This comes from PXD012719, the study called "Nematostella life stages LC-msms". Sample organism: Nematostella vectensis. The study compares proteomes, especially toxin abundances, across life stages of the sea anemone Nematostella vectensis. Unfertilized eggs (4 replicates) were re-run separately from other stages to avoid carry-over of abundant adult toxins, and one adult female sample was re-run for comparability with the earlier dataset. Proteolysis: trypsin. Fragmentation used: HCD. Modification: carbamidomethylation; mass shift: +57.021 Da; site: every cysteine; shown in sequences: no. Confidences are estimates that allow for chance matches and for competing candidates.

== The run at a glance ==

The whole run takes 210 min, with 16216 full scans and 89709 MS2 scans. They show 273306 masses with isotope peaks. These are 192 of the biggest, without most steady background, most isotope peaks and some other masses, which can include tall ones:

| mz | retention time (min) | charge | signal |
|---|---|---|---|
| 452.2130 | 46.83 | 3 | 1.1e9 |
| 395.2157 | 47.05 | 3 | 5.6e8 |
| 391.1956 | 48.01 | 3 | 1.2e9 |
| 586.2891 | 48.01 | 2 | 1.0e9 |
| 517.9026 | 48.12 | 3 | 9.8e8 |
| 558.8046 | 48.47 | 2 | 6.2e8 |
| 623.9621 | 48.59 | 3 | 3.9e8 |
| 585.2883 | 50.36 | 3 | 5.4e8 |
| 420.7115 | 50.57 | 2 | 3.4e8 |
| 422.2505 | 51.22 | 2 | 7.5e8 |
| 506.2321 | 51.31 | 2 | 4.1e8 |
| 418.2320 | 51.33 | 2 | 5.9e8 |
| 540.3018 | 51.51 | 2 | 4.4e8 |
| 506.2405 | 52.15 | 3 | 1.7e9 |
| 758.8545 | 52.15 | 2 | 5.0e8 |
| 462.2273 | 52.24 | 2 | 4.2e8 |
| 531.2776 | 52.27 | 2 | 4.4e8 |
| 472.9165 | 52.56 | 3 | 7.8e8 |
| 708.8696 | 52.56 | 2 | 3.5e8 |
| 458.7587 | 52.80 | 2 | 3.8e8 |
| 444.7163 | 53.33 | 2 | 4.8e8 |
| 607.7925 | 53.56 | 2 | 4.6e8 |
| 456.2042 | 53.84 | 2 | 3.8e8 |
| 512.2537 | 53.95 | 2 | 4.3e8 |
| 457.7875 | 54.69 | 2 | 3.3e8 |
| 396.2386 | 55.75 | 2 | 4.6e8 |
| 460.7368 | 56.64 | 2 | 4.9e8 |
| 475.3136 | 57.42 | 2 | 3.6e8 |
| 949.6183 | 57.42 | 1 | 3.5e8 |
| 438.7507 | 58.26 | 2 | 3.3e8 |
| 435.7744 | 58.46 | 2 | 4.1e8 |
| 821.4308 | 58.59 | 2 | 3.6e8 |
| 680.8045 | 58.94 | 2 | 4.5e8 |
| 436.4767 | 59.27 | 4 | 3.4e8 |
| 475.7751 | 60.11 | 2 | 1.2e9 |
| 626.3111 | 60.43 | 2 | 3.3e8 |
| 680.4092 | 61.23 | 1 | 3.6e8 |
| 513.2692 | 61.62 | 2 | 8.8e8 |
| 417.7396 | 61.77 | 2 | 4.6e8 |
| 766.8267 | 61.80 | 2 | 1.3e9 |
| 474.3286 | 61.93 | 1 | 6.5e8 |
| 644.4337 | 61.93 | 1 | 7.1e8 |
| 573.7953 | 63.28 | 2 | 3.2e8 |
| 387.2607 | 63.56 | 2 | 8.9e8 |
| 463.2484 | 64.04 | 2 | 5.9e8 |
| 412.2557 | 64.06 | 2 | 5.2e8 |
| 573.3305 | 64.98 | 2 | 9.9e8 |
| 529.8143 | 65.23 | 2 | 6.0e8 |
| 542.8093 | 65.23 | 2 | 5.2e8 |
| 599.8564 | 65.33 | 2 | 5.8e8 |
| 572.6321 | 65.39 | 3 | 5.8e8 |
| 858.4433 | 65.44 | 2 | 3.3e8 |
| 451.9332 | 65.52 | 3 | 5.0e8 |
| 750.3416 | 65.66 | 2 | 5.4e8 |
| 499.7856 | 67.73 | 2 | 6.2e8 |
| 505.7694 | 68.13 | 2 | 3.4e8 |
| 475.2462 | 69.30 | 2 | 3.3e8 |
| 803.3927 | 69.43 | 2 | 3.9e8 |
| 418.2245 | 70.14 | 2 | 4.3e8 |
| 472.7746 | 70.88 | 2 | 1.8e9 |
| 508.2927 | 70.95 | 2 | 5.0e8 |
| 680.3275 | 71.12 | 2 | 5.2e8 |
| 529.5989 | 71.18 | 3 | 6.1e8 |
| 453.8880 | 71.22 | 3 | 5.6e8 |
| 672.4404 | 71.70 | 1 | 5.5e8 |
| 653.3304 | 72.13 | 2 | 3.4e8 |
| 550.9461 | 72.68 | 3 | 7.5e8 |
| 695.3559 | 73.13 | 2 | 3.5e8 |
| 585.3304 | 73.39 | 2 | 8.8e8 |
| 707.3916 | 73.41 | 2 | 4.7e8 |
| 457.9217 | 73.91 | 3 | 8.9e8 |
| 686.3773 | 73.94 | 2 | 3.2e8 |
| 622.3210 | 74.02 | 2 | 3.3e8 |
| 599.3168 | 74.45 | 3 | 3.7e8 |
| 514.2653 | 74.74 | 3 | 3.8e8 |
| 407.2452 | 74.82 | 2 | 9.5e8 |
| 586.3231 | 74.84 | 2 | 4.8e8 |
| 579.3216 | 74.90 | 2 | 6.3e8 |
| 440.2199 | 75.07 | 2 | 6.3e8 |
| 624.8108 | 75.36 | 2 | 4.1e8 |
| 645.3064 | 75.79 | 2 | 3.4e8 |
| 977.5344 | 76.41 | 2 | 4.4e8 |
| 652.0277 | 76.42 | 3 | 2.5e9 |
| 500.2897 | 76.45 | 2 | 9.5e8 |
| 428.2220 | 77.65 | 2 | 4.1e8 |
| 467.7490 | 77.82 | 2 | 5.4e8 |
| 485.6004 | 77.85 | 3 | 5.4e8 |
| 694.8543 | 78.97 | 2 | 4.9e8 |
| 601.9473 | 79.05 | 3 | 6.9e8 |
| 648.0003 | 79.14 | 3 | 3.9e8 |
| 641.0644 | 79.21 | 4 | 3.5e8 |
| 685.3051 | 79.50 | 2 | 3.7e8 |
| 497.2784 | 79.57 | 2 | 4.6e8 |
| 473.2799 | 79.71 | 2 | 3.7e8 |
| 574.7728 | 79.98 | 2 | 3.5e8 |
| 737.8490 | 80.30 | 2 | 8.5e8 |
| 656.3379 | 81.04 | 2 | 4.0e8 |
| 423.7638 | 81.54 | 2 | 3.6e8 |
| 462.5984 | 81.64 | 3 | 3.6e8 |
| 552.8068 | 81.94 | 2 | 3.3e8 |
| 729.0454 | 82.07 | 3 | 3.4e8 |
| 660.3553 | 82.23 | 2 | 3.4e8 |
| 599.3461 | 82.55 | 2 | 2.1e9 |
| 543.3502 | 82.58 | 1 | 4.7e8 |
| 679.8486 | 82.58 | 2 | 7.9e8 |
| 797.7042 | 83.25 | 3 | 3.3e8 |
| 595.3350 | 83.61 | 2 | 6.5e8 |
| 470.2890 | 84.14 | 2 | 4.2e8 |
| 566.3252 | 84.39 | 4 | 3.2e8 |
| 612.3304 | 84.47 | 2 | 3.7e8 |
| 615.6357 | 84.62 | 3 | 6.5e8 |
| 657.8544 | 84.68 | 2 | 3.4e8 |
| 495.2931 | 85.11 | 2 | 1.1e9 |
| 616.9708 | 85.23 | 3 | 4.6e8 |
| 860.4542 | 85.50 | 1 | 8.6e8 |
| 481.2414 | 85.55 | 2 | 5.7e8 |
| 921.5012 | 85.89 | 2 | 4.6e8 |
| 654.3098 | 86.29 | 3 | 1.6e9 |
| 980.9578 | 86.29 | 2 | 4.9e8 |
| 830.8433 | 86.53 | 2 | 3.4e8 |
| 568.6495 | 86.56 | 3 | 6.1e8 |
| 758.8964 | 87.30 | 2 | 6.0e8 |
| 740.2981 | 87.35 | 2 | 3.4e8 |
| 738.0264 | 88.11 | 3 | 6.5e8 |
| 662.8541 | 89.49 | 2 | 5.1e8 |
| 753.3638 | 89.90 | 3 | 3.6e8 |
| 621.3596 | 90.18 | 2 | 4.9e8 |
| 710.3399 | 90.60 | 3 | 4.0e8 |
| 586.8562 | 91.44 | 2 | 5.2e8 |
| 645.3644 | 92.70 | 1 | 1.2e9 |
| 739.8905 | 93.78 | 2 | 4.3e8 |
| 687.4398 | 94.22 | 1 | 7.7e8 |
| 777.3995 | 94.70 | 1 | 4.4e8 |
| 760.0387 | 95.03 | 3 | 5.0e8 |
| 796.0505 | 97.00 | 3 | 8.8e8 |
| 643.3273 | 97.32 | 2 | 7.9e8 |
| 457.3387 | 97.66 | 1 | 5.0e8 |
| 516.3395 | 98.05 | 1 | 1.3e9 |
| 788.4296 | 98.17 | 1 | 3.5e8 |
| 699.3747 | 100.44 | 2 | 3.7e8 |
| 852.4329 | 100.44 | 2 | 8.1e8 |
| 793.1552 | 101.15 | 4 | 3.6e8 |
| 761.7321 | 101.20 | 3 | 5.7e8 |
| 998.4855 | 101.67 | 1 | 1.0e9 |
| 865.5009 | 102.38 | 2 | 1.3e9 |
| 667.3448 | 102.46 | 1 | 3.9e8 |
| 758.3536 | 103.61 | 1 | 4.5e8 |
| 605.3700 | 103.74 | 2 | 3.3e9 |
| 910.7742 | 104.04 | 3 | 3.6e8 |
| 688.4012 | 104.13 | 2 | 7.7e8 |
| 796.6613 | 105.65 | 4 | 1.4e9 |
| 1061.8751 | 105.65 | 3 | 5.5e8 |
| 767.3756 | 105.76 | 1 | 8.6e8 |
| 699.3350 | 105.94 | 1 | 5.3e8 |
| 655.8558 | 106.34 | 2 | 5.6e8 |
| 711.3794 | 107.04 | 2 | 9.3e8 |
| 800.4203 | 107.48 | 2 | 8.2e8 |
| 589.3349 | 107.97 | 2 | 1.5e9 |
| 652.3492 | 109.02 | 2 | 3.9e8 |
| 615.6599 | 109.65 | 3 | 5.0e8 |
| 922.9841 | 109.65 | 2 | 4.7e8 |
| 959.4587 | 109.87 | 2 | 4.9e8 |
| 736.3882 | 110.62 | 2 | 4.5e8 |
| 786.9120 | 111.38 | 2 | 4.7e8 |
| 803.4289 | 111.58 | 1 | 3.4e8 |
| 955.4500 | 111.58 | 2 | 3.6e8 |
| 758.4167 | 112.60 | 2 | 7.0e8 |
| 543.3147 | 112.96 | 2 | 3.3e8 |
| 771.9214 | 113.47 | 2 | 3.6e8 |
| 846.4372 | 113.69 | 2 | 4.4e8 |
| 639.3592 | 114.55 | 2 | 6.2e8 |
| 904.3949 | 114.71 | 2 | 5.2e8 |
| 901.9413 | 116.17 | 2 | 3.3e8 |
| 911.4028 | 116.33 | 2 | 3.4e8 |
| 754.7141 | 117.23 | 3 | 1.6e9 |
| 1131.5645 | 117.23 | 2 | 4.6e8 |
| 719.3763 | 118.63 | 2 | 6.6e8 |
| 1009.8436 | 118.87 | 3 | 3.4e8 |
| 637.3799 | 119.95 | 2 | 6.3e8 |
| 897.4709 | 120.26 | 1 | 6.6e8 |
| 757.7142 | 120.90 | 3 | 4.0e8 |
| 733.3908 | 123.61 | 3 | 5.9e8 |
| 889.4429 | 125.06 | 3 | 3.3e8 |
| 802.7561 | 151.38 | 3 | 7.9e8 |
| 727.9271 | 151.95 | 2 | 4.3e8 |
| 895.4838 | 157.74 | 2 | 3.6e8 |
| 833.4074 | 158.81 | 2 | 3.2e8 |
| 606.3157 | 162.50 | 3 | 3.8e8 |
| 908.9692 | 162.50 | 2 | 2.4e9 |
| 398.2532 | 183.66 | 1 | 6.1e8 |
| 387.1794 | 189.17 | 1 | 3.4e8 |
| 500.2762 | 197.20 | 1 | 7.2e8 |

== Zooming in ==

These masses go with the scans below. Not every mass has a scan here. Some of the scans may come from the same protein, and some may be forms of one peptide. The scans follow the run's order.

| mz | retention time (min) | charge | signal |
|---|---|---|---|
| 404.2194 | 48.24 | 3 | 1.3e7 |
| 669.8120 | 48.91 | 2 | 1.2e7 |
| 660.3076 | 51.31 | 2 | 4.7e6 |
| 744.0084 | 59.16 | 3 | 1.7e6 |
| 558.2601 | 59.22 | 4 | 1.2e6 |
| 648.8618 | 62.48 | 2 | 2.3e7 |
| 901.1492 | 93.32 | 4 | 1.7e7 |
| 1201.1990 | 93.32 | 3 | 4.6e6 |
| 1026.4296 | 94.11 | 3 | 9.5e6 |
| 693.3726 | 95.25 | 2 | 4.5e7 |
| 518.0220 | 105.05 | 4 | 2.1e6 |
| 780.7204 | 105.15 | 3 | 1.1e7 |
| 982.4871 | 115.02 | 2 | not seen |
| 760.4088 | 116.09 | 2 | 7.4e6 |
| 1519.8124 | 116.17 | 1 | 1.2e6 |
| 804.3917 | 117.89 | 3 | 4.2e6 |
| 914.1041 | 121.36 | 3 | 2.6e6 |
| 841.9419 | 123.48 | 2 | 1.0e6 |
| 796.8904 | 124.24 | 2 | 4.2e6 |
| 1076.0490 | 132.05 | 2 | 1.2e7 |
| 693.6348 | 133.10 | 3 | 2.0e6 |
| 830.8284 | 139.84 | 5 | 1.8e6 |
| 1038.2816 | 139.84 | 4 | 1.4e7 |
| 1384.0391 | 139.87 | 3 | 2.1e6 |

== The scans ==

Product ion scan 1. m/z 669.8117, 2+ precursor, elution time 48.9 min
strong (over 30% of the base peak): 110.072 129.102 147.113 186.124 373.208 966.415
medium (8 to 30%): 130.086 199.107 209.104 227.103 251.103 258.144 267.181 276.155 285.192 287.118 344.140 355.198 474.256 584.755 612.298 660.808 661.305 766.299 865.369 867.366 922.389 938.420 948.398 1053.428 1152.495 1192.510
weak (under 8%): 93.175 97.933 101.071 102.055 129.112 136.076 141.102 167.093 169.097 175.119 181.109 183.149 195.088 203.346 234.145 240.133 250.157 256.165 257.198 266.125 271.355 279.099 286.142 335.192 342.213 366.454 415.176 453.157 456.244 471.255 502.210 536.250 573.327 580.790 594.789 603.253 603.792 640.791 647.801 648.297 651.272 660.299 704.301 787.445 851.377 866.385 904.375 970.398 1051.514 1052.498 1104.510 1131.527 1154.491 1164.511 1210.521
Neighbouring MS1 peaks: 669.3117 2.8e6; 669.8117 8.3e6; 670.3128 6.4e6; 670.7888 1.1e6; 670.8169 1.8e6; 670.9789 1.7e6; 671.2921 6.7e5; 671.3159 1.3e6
Identified fragments:
147.113  y1
276.155  y2
373.208  y3
474.256  y4
573.327  y5
612.298  y10++
279.099  b2
536.250  b4
651.272  b5
766.299  b6
865.369  b7
966.415  b8
1192.510  b10
129.102  y1-H2O
130.086  y1-NH3
258.144  y2-H2O
355.198  y3-H2O
456.244  y4-H2O
948.398  b8-H2O
251.103  a2
938.420  a8
1164.511  a10
660.808  precursor-H2O++
661.305  precursor-NH3++
199.107  internal TP
227.103  internal PE
102.055  Imm-E
129.112  Imm-R
136.076  Imm-Y
Leading candidate: DYTRDDVTPEK (99%)

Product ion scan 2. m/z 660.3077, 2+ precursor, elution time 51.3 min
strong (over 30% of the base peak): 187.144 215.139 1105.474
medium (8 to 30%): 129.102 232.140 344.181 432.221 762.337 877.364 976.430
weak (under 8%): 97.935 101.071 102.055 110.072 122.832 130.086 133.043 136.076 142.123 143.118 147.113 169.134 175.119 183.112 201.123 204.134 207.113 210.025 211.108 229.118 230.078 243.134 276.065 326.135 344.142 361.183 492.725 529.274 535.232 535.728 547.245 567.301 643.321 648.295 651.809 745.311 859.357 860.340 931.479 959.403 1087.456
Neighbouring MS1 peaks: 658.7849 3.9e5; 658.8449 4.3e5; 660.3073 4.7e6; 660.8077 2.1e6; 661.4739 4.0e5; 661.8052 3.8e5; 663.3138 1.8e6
Identified fragments:
175.119  y1
232.140  y2
361.183  y3
432.221  y4
547.245  y5
648.295  y6
762.337  y7
877.364  y8
976.430  y9
1105.474  y10
215.139  b2
344.181  b3
745.311  y7-NH3
859.357  y8-H2O
860.340  y8-NH3
959.403  y9-NH3
1087.456  y10-H2O
187.144  a2
201.123  internal EV-CO
211.108  internal EV-H2O
229.118  internal EV
230.078  internal DN
243.134  internal IE
326.135  internal EVD-H2O
344.142  internal EVD
102.055  Imm-E
Leading candidate: TIEVDNTDAEGR (99%)

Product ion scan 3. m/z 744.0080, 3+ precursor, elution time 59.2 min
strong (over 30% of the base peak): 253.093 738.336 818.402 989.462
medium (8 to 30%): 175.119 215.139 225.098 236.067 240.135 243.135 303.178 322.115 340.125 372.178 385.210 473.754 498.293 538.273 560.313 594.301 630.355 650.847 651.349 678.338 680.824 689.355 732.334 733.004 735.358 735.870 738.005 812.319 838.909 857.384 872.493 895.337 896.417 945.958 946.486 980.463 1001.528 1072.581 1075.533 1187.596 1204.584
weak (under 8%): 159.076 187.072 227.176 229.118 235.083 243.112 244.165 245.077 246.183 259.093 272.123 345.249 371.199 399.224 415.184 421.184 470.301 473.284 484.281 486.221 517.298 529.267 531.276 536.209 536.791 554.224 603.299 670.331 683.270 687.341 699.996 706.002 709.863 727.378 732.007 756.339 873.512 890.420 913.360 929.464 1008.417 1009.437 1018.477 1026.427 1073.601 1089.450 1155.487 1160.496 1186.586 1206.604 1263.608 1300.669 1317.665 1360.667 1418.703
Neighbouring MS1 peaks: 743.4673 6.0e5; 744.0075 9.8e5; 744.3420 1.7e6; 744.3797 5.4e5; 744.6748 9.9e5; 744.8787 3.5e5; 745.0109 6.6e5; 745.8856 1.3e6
Identified fragments:
175.119  y1
473.284  y4
560.313  y5
689.355  y6
818.402  y7
946.486  y8
473.754  y8++
1075.533  y9
538.273  y9++
1204.584  y10
1317.665  y11
1418.703  y12
709.863  y12++
838.909  y14++
896.417  y15++
945.958  y16++
989.462  y17++
253.093  b2
340.125  b3
554.224  b5
683.270  b6
812.319  b7
913.360  b8
1026.427  b9
1155.487  b10
929.464  y8-NH3
529.267  y9-H2O++
1186.586  y10-H2O
980.463  y17-H2O++
235.083  b2-H2O
322.115  b3-H2O
421.184  b4-H2O
536.209  b5-H2O
895.337  b8-H2O
1008.417  b9-H2O
225.098  a2
738.005  precursor-H2O+++
738.336  precursor-NH3+++
159.076  internal SA
215.139  internal TI
243.135  internal IE
245.077  internal DE
259.093  internal EE
372.178  internal IEE
Leading candidate: DHSVDEETIEEKEESANIR (99%)

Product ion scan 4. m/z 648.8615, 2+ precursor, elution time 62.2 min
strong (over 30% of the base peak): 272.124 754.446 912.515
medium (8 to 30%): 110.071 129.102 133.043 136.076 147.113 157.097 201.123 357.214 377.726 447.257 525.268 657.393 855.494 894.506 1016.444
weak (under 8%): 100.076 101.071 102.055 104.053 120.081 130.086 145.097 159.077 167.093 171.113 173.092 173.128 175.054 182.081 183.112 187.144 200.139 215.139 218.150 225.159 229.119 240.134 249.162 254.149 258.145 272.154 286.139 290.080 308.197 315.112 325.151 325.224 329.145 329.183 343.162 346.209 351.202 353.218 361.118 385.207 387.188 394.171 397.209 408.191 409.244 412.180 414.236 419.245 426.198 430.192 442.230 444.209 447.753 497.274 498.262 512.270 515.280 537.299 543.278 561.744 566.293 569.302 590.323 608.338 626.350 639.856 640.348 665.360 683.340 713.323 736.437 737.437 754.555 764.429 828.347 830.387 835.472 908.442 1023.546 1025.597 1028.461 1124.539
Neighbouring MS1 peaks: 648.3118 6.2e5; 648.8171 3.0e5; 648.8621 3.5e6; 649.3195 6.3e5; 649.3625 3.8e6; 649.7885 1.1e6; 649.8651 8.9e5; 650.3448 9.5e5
Identified fragments:
147.113  y1
218.150  y2
346.209  y3
447.257  y4
657.393  y6
754.446  y7
377.726  y7++
855.494  y8
912.515  y9
1025.597  y10
157.097  b2
272.124  b3
385.207  b4
442.230  b5
543.278  b6
130.086  y1-NH3
200.139  y2-H2O
201.123  y2-NH3
329.183  y3-NH3
736.437  y7-H2O
419.245  y8-H2O++
894.506  y9-H2O
447.753  y9-H2O++
590.323  y12-H2O++
525.268  b6-H2O
129.102  a2
357.214  a4
414.236  a5
515.280  a6
639.856  precursor-H2O++
640.348  precursor-NH3++
159.077  internal GT
171.113  internal IG
187.144  internal IT-CO
215.139  internal IT
229.119  internal DI
286.139  internal GDI
308.197  internal PPI
343.162  internal GDIG
387.188  internal DIGT
409.244  internal TPPI
537.299  internal PPITQ
608.338  internal PPITQA
101.071  Imm-Q
Leading candidate: VGDIGTPPITQAK (99%)

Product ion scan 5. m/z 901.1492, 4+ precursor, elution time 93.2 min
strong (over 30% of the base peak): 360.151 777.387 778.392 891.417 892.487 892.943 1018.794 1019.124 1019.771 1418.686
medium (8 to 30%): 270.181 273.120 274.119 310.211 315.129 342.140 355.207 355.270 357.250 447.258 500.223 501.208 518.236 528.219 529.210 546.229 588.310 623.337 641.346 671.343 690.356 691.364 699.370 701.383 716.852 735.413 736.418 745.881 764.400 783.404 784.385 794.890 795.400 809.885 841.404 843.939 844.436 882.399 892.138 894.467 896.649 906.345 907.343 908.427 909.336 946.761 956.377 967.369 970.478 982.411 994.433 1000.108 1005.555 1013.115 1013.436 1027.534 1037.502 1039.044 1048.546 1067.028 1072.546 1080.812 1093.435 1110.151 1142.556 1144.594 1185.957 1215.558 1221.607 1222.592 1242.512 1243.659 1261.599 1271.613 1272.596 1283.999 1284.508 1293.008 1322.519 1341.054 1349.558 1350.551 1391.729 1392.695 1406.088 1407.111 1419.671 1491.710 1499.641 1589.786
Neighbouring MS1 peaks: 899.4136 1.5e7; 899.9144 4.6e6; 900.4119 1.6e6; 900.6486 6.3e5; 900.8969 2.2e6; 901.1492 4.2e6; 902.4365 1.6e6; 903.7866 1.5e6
Identified fragments:
357.250  y3
1144.594  y10
1243.659  y11
764.400  y13++
892.943  y15++
1067.028  y19++
1018.794  y28+++
1080.812  y29+++
273.120  b3
360.151  b4
546.229  b5
342.140  b4-H2O
528.219  b5-H2O
529.210  b5-NH3
518.236  a5
1019.124  y28+++ isotope
Leading candidate: TGNSWGCDSDGCGLGHGPQEHFVNCADITIIPK picked at isotope +2 (85%)

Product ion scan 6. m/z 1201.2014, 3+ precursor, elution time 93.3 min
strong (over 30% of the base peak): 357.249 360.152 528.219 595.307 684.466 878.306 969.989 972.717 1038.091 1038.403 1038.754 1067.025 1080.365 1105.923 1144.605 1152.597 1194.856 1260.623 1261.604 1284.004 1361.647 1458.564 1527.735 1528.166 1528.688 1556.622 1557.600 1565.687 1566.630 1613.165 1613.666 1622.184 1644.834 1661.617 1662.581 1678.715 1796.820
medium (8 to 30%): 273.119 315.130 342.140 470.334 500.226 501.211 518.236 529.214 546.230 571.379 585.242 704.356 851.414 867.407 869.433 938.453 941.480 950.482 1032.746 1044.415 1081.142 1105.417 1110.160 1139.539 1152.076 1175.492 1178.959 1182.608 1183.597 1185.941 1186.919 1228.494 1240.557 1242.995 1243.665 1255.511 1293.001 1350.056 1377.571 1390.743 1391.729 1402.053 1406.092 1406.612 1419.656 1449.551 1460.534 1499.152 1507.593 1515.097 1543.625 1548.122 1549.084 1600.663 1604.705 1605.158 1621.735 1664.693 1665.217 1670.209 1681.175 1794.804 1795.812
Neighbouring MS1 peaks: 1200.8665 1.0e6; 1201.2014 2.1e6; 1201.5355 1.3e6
Identified fragments:
357.249  y3
470.334  y4
571.379  y5
684.466  y6
1144.605  y10
1243.665  y11
1390.743  y12
941.480  y16++
969.989  y17++
1067.025  y19++
1152.076  y21++
1260.623  y23++
1361.647  y25++
1499.152  y27++
273.119  b3
360.152  b4
546.230  b5
878.306  b8
1080.365  b10
1661.617  b16
1105.417  b21++
1178.959  b22++
1228.494  b23++
1458.564  b27++
1515.097  b28++
1622.184  b30++
1678.715  b31++
342.140  b4-H2O
528.219  b5-H2O
585.242  b6-H2O
1449.551  b27-H2O++
1556.622  b29-H2O++
1613.165  b30-H2O++
1613.666  b30-NH3++
1670.209  b31-NH3++
518.236  a5
1194.856  precursor-NH3+++
1105.923  b21++ isotope
Leading candidate: TGNSWGCDSDGCGLGHGPQEHFVNCADITIIPK picked at isotope +2 (99%)

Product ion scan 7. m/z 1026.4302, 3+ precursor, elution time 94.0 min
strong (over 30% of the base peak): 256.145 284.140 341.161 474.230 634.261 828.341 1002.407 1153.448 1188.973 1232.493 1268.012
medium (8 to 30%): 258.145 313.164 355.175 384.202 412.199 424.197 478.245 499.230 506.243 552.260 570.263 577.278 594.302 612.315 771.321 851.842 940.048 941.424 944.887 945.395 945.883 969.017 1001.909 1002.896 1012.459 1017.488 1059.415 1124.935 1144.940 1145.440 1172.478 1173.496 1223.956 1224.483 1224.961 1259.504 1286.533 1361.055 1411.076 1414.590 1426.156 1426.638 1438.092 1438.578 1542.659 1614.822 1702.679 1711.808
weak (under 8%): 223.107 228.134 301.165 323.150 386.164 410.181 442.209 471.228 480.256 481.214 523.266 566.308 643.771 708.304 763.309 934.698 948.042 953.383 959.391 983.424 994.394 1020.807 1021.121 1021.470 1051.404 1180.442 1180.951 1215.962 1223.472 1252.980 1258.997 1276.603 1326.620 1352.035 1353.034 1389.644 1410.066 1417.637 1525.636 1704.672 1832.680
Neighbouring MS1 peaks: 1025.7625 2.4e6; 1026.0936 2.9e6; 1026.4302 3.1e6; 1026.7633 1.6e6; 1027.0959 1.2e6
Identified fragments:
474.230  y4
634.261  y5
771.321  y6
386.164  y6++
828.341  y7
941.424  y8
1012.459  y9
1172.478  y10
1286.533  y11
643.771  y11++
1414.590  y12
1542.659  y13
1702.679  y14
851.842  y14++
944.887  y15++
1001.909  y16++
1059.415  y17++
1124.935  y18++
1153.448  y19++
1188.973  y20++
1232.493  y21++
1268.012  y22++
1361.055  y23++
940.048  y24+++
1438.092  y25++
258.145  b3
612.315  b6
1525.636  y13-NH3
763.309  y13-NH3++
1144.940  y19-NH3++
1180.442  y20-NH3++
1223.472  y21-H2O++
1223.956  y21-NH3++
1258.997  y22-H2O++
1259.504  y22-NH3++
1352.035  y23-H2O++
523.266  b5-H2O
594.302  b6-H2O
256.145  internal PW-CO
284.140  internal PW
341.161  internal GPW
355.175  internal PWA
412.199  internal GPWA
442.209  internal PWAS
570.263  internal PWASAG
945.395  y15++ isotope
1002.407  y16++ isotope
1145.440  y19-NH3++ isotope
1180.951  y20-NH3++ isotope
Leading candidate: SIGPWASAGMDNWCQQNCALGHCPSDR picked at isotope +2 (99%)

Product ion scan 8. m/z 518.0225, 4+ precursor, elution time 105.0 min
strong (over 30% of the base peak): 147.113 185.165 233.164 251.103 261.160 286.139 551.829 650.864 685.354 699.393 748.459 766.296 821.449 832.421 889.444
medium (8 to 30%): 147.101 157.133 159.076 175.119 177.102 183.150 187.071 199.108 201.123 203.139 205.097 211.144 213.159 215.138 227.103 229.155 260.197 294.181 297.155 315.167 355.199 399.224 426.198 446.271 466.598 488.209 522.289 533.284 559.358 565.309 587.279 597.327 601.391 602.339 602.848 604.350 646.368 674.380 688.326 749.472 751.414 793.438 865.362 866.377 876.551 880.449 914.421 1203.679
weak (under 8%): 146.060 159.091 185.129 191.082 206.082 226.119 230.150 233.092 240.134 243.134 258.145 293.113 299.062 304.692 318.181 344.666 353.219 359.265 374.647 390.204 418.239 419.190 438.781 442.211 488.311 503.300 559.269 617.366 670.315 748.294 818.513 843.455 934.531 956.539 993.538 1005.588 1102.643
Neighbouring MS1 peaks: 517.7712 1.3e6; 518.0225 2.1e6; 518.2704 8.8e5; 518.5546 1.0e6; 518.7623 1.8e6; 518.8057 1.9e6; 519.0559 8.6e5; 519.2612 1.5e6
Identified fragments:
147.113  y1
260.197  y2
359.265  y3
488.311  y4
601.391  y5
748.459  y6
876.551  y7
438.781  y7++
1005.588  y8
503.300  y8++
1102.643  y9
551.829  y9++
1203.679  y10
597.327  y15+++
766.296  b6
865.362  b7
748.294  b6-H2O
374.647  b6-H2O++
251.103  a2
355.199  internal PEK
390.204  internal FLE
488.209  internal TRDD
Leading candidate: DYTRDDVTPEKFLEVLK picked at isotope +1 (99%)

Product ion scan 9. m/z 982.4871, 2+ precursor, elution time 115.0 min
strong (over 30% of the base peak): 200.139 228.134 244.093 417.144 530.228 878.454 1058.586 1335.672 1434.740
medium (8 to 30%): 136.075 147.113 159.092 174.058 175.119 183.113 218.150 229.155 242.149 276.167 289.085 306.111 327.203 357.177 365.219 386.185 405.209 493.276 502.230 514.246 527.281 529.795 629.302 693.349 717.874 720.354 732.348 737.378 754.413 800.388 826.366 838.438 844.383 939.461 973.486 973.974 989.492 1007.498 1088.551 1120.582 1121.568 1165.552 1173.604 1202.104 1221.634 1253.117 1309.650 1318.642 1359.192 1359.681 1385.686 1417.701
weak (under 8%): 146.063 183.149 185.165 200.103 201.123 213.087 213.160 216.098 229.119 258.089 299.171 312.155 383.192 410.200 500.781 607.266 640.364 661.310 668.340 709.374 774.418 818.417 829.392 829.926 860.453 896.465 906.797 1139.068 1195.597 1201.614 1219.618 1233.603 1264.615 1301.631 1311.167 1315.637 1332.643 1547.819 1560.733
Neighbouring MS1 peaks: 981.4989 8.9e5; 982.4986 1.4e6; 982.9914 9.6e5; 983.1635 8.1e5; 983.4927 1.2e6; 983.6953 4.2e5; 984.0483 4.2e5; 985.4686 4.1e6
Identified fragments:
147.113  y1
218.150  y2
365.219  y3
493.276  y4
878.454  y7
1007.498  y8
1120.582  y9
1221.634  y10
1335.672  y11
668.340  y11++
1434.740  y12
717.874  y12++
1547.819  y13
774.418  y13++
838.438  y14++
174.058  b1
289.085  b2
417.144  b3
530.228  b4
629.302  b5
844.383  b7
200.139  y2-H2O
201.123  y2-NH3
989.492  y8-H2O
1318.642  y11-NH3
829.926  y14-NH3++
939.461  b8-H2O
1165.552  b10-H2O
146.063  a1
502.230  a4
973.486  precursor-H2O++
973.974  precursor-NH3++
185.165  internal IV-CO
213.160  internal IV
216.098  internal NT
242.149  internal QI
244.093  internal DQ
258.089  internal PC
327.203  internal IVN
357.177  internal DQI
386.185  internal PCK
514.246  internal PCKQ
661.310  internal PCKQF
732.348  internal PCKQFA
Leading candidate: (ac)-MDQIVNTLEPCKQFAK (99%)

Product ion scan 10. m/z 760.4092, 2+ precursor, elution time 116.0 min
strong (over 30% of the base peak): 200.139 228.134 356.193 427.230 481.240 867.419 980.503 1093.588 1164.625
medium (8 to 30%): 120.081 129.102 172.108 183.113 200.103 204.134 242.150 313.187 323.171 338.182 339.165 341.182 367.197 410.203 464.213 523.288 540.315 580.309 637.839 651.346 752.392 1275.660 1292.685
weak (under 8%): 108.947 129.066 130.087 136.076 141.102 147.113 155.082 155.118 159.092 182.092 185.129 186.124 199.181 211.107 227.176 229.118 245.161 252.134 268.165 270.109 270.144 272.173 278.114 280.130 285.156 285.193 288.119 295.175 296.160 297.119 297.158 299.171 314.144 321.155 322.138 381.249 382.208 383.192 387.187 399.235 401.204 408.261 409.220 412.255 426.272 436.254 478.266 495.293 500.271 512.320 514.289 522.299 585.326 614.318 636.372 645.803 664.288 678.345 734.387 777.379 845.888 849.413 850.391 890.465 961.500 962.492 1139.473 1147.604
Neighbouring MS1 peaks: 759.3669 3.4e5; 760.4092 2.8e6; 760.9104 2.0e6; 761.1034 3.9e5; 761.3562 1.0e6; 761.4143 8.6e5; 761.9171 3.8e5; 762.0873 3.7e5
Identified fragments:
147.113  y1
204.134  y2
367.197  y3
481.240  y4
580.309  y5
651.346  y6
752.392  y7
867.419  y8
980.503  y9
1093.588  y10
1164.625  y11
1292.685  y12
228.134  b2
356.193  b3
427.230  b4
540.315  b5
129.102  y1-H2O
130.087  y1-NH3
186.124  y2-H2O
464.213  y4-NH3
734.387  y7-H2O
849.413  y8-H2O
850.391  y8-NH3
962.492  y9-H2O
1147.604  y11-NH3
1275.660  y12-NH3
637.839  y12-H2O++
211.107  b2-NH3
338.182  b3-H2O
339.165  b3-NH3
409.220  b4-H2O
410.203  b4-NH3
522.299  b5-H2O
523.288  b5-NH3
636.372  b6-NH3
200.139  a2
399.235  a4
512.320  a5
172.108  internal QA-CO
185.129  internal AI
199.181  internal II-CO
200.103  internal QA
227.176  internal II
229.118  internal ID
242.150  internal LQ
270.109  internal DTA-H2O
278.114  internal NY
285.156  internal AVN
288.119  internal DTA
313.187  internal LQA
387.187  internal DTAV
401.204  internal IDTA
426.272  internal LQAI
136.076  Imm-Y
Leading candidate: NLQAIIDTAVNYGK (99%)

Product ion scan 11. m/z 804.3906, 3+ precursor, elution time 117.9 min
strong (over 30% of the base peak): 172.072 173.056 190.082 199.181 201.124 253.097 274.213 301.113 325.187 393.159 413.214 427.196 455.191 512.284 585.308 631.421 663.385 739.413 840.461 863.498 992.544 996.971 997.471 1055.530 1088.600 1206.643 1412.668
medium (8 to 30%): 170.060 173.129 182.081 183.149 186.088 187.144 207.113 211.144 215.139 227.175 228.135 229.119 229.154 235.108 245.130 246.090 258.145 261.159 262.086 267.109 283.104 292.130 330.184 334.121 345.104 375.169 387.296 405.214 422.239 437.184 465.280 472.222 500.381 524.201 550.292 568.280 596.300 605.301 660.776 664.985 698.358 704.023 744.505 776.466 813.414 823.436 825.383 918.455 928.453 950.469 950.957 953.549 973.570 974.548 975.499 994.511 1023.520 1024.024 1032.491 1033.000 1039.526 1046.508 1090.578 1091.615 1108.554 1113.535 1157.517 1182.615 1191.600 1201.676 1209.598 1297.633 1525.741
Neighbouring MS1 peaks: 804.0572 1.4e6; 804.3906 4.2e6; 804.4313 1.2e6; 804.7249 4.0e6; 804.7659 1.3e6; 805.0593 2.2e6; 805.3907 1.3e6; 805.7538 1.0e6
Identified fragments:
422.239  y3
550.292  y4
663.385  y5
776.466  y6
863.498  y7
992.544  y8
1091.615  y9
1206.643  y10
1039.526  y18++
334.121  b2
660.776  b11++
405.214  y3-NH3
974.548  y8-H2O
975.499  y8-NH3
Leading candidate: WM(ox)ENSDKANLDVESLLQQFK (90%)
Likely also present: DGQPLNM(ox)ILDDGGDLTNLVHEK/3 at m/z 804.06, with b2 173.056, b3 301.113, y3 413.214, y4 512.284, y6 739.413, y7 840.461, y11 1182.615, y12 1297.633, y13 1412.668, y14 1525.741

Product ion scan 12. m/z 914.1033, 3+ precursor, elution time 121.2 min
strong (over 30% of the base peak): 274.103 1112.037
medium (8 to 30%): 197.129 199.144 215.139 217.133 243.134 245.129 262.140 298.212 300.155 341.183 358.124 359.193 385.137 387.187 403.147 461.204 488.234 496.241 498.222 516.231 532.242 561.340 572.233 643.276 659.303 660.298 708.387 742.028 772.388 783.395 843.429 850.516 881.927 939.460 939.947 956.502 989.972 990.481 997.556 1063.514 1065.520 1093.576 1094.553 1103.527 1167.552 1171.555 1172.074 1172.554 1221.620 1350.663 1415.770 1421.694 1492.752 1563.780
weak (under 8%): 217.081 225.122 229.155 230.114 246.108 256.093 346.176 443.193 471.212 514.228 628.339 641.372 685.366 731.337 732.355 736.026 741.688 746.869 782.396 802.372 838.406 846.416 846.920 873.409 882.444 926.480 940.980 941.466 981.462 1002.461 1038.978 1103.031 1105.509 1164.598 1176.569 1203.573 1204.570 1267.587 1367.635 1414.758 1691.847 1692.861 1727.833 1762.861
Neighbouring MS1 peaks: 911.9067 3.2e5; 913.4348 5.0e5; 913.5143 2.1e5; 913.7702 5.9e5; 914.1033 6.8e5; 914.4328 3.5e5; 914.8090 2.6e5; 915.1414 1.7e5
Identified fragments:
262.140  y2
496.241  y4
659.303  y5
772.388  y6
843.429  y7
956.502  y8
1093.576  y9
1164.598  y10
1221.620  y11
1350.663  y12
1421.694  y13
1492.752  y14
746.869  y14++
1563.780  y15
782.396  y15++
1691.847  y16
846.416  y16++
1762.861  y17
881.927  y17++
939.460  y18++
989.972  y19++
1063.514  y20++
1112.037  y21++
1176.569  y22++
274.103  b3
387.187  b4
516.231  b5
981.462  y19-NH3++
1103.031  y21-H2O++
1103.527  y21-NH3++
1167.552  y22-H2O++
256.093  b3-H2O
498.222  b5-H2O
939.947  b19-NH3++
246.108  a3
359.193  a4
488.234  a5
215.139  internal EI-CO
217.081  internal TD
217.133  internal PF-CO
225.122  internal EI-H2O
243.134  internal EI
245.129  internal PF
298.212  internal LAL
300.155  internal GEI
346.176  internal PFT
461.204  internal PFTD
532.242  internal PFTDA
660.298  internal PFTDAQ
846.920  y16++ isotope
990.481  y19++ isotope
1692.861  y16 isotope
Leading candidate: SGEIEPFTDAQAAAEGAHLALYSFDK picked at isotope +2 (99%)

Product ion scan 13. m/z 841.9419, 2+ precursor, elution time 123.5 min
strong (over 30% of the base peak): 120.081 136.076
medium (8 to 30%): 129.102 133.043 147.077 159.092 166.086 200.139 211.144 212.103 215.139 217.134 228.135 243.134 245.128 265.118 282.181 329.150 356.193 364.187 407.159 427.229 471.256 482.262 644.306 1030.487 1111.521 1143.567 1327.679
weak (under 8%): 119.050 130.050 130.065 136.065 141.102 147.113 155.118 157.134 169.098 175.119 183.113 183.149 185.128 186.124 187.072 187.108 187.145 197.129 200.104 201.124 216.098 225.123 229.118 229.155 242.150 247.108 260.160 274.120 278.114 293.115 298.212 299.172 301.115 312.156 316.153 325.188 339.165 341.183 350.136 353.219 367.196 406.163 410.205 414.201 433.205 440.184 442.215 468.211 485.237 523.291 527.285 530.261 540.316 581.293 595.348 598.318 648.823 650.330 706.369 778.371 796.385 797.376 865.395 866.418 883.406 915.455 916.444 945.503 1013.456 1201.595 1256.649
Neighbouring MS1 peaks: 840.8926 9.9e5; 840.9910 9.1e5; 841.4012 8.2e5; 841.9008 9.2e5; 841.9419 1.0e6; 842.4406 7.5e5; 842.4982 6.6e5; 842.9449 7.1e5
Relative to scan 10, this peptide measures about 163.07 Da heavier. Shared peaks include that scan's b2, b3, b4 and b5. Moved by the same mass: that scan's y2 to 367.196 (y3 here), y3 to 530.261 (y4 here), y4 to 644.306 (y5 here), y7 to 915.455 (y8 here), y8 to 1030.487 (y9 here).
Identified fragments:
367.196  y3
530.261  y4
644.306  y5
915.455  y8
1030.487  y9
1143.567  y10
1256.649  y11
1327.679  y12
228.135  b2
356.193  b3
427.229  b4
540.316  b5
797.376  y7-NH3
1013.456  y9-NH3
339.165  b3-NH3
410.205  b4-NH3
523.291  b5-NH3
200.139  a2
298.212  internal AII
136.076  Imm-Y
Leading candidate: NLQAIIDTAVNYGKY (99%)

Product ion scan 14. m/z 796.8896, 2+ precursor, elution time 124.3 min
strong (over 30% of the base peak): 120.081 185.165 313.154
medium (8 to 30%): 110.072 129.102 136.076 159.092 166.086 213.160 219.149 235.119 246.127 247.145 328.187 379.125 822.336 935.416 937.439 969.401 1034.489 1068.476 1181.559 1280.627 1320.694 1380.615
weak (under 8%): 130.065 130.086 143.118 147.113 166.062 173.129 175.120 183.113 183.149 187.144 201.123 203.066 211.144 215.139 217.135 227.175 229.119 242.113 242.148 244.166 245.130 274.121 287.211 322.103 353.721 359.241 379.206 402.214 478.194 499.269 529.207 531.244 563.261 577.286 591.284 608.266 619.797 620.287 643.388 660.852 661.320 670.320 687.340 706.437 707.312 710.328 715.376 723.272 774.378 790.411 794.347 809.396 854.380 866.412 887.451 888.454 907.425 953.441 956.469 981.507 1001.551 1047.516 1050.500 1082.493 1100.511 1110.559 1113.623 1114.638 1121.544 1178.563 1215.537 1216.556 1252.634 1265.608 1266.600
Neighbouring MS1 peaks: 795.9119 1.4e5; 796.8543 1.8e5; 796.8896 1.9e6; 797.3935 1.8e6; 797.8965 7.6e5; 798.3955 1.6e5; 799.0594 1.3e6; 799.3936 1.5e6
Identified fragments:
166.086  y1
313.154  y2
1121.544  y9
1178.563  y10
1380.615  y12
213.160  b2
328.187  b3
935.416  b9
1034.489  b10
1181.559  b11
591.284  b11++
1280.627  b12
185.165  a2
907.425  a9
1252.634  a12
201.123  internal ID-CO
203.066  internal DS
219.149  internal VF-CO
229.119  internal ID
242.113  internal SGP
247.145  internal VF
563.261  internal PNDHV
710.328  internal PNDHVF
110.072  Imm-H
120.081  Imm-F
Leading candidate: VIDSGPNDHVFVFF (99%)

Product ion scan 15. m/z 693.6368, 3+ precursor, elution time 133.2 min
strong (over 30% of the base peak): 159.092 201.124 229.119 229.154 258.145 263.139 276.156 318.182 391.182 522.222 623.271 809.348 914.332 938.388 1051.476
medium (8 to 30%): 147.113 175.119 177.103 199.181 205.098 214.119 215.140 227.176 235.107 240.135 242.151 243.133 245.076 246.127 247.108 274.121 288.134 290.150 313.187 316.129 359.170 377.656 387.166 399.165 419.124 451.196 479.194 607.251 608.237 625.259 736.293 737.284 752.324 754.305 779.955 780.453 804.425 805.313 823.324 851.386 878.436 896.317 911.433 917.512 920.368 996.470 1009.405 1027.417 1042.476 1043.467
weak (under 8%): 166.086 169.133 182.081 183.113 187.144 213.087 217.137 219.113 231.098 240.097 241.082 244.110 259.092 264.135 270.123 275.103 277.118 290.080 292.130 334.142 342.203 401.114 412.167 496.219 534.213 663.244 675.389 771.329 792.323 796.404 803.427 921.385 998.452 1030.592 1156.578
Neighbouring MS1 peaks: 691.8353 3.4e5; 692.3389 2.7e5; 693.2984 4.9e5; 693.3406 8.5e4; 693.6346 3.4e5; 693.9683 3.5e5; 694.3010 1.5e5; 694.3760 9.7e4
Identified fragments:
147.113  y1
276.156  y2
391.182  y3
522.222  y4
623.271  y5
809.348  y6
938.388  y7
1051.476  y8
292.130  b2
496.219  b4
625.259  b5
754.305  b6
914.332  b7
1027.417  b8
258.145  y2-H2O
792.323  y6-NH3
274.121  b2-H2O
275.103  b2-NH3
479.194  b4-NH3
607.251  b5-H2O
608.237  b5-NH3
736.293  b6-H2O
737.284  b6-NH3
896.317  b7-H2O
1009.405  b8-H2O
264.135  a2
177.103  internal GF-CO
199.181  internal II-CO
205.098  internal GF
215.140  internal IE-CO
227.176  internal II
231.098  internal EE-CO
241.082  internal EE-H2O
243.133  internal IE
245.076  internal DE
259.092  internal EE
270.123  internal WT-H2O
277.118  internal FE
288.134  internal WT
290.080  internal EC
316.129  internal EW
334.142  internal GFE
401.114  internal EEC-H2O
419.124  internal EEC
159.092  Imm-W
Leading candidate: QYGFEECIIEWTMDEK picked at isotope +1 (99%)

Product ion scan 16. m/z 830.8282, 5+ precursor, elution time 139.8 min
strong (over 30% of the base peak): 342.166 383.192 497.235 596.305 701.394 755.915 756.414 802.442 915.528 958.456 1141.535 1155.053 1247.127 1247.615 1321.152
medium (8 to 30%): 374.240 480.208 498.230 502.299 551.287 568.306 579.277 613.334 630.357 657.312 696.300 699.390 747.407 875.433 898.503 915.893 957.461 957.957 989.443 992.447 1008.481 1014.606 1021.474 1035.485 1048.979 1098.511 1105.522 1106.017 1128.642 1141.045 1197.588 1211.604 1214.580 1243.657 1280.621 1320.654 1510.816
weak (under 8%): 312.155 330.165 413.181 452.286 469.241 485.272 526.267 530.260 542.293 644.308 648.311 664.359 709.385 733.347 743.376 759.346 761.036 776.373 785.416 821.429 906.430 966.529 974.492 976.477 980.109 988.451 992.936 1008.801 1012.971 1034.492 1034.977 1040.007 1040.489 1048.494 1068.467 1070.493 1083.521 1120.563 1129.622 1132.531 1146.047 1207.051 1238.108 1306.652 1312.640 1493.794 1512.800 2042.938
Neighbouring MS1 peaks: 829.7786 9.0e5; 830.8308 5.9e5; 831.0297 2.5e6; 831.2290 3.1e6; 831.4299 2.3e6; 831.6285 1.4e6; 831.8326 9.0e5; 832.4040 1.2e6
Identified fragments:
374.240  y3
502.299  y4
630.357  y5
701.394  y6
802.442  y7
915.528  y8
1014.606  y9
1128.642  y10
1243.657  y11
1510.816  y14
755.915  y14++
1034.492  b10
1280.621  b12
1021.474  b19++
1098.511  b21++
1155.053  b22++
1211.604  b23++
1247.127  b24++
1320.654  b25++
485.272  y4-NH3
613.334  y5-NH3
785.416  y7-NH3
898.503  y8-NH3
1493.794  y14-NH3
747.407  y14-NH3++
551.287  b6-H2O
1012.971  b19-NH3++
1146.047  b22-H2O++
1238.108  b24-H2O++
383.192  internal PGLD
452.286  internal PGLIA
497.235  internal PGLDN
596.305  internal PGLDNV
756.414  y14++ isotope
1321.152  b25++ isotope
Leading candidate: VIDSGPNDHVFVFFSDHGAPGLIAFPGLDNVLTAQQLNK (90%)

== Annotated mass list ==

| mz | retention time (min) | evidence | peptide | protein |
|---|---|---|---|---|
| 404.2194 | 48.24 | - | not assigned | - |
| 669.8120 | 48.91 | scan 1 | DYTRDDVTPEK | legumain (A7STU6) |
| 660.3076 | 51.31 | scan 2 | TIEVDNTDAEGR | Cytosol aminopeptidase (A7SX56) |
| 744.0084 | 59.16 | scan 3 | DHSVDEETIEEKEESANIR | Cytosol aminopeptidase (A7SX56) |
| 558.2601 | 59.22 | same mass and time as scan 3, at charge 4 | DHSVDEETIEEKEESANIR | Cytosol aminopeptidase (A7SX56) |
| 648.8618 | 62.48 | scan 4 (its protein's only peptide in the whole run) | VGDIGTPPITQAK | Chitin-binding type-4 domain-containing protein (A7S605) (rests on one peptide) |
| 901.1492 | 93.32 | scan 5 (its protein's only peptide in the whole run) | TGNSWGCDSDGCGLGHGPQEHFVNCADITIIPK picked at isotope +2 | Chitin-binding type-4 domain-containing protein (A7S605) (rests on one peptide) |
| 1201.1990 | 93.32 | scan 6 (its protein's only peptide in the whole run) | TGNSWGCDSDGCGLGHGPQEHFVNCADITIIPK picked at isotope +2 | Chitin-binding type-4 domain-containing protein (A7S605) (rests on one peptide) |
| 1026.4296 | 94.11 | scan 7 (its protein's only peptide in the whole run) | SIGPWASAGMDNWCQQNCALGHCPSDR picked at isotope +2 | Chitin-binding type-4 domain-containing protein (A7S605) (rests on one peptide) |
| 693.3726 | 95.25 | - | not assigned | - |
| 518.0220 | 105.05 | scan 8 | DYTRDDVTPEKFLEVLK picked at isotope +1 | legumain (A7STU6) |
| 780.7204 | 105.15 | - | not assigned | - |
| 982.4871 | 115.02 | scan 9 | (ac)-MDQIVNTLEPCKQFAK | Protein transport protein Sec61 subunit gamma (A7S289) |
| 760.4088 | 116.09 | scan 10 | NLQAIIDTAVNYGK | Uncharacterized protein (A7RQZ2) |
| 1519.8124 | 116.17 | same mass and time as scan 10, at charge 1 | NLQAIIDTAVNYGK | Uncharacterized protein (A7RQZ2) |
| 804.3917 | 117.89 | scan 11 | WM(ox)ENSDKANLDVESLLQQFK | legumain (A7STU6) |
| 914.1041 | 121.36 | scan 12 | SGEIEPFTDAQAAAEGAHLALYSFDK picked at isotope +2 | Cytosol aminopeptidase (A7SX56) |
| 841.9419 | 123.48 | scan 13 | NLQAIIDTAVNYGKY | Uncharacterized protein (A7RQZ2) |
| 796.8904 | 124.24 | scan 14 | VIDSGPNDHVFVFF | legumain (A7STU6) |
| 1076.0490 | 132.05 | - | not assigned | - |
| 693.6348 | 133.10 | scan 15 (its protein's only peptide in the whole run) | QYGFEECIIEWTMDEK picked at isotope +1 | Chitin-binding type-4 domain-containing protein (A7S605) (rests on one peptide) |
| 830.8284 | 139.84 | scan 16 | VIDSGPNDHVFVFFSDHGAPGLIAFPGLDNVLTAQQLNK | legumain (A7STU6) |
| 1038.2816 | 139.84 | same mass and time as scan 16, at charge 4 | VIDSGPNDHVFVFFSDHGAPGLIAFPGLDNVLTAQQLNK | legumain (A7STU6) |
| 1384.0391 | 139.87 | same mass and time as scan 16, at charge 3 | VIDSGPNDHVFVFFSDHGAPGLIAFPGLDNVLTAQQLNK | legumain (A7STU6) |

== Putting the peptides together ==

- Scans 1, 8, 11, 14 and 16: 5 peptides of legumain (NEMVEDRAFT_v1g233595, A7STU6). These scans cover residues 111-127, 141-179 and 249-268 of its 445 residues.
- Scans 2, 3 and 12: 3 peptides of Cytosol aminopeptidase (NEMVEDRAFT_v1g247890, A7SX56). These scans cover residues 112-130, 147-172 and 370-381 of its 536 residues.
- Scans 4, 5, 6, 7 and 15: 4 peptides of Chitin-binding type-4 domain-containing protein (NEMVEDRAFT_v1g207332, A7S605). These scans cover residues 43-58, 110-122, 168-200 and 236-262 of its 266 residues.
- Scans 10 and 13: 2 peptides of Uncharacterized protein (NEMVEDRAFT_v1g180953, A7RQZ2). These scans cover residues 61-75 of its 167 residues.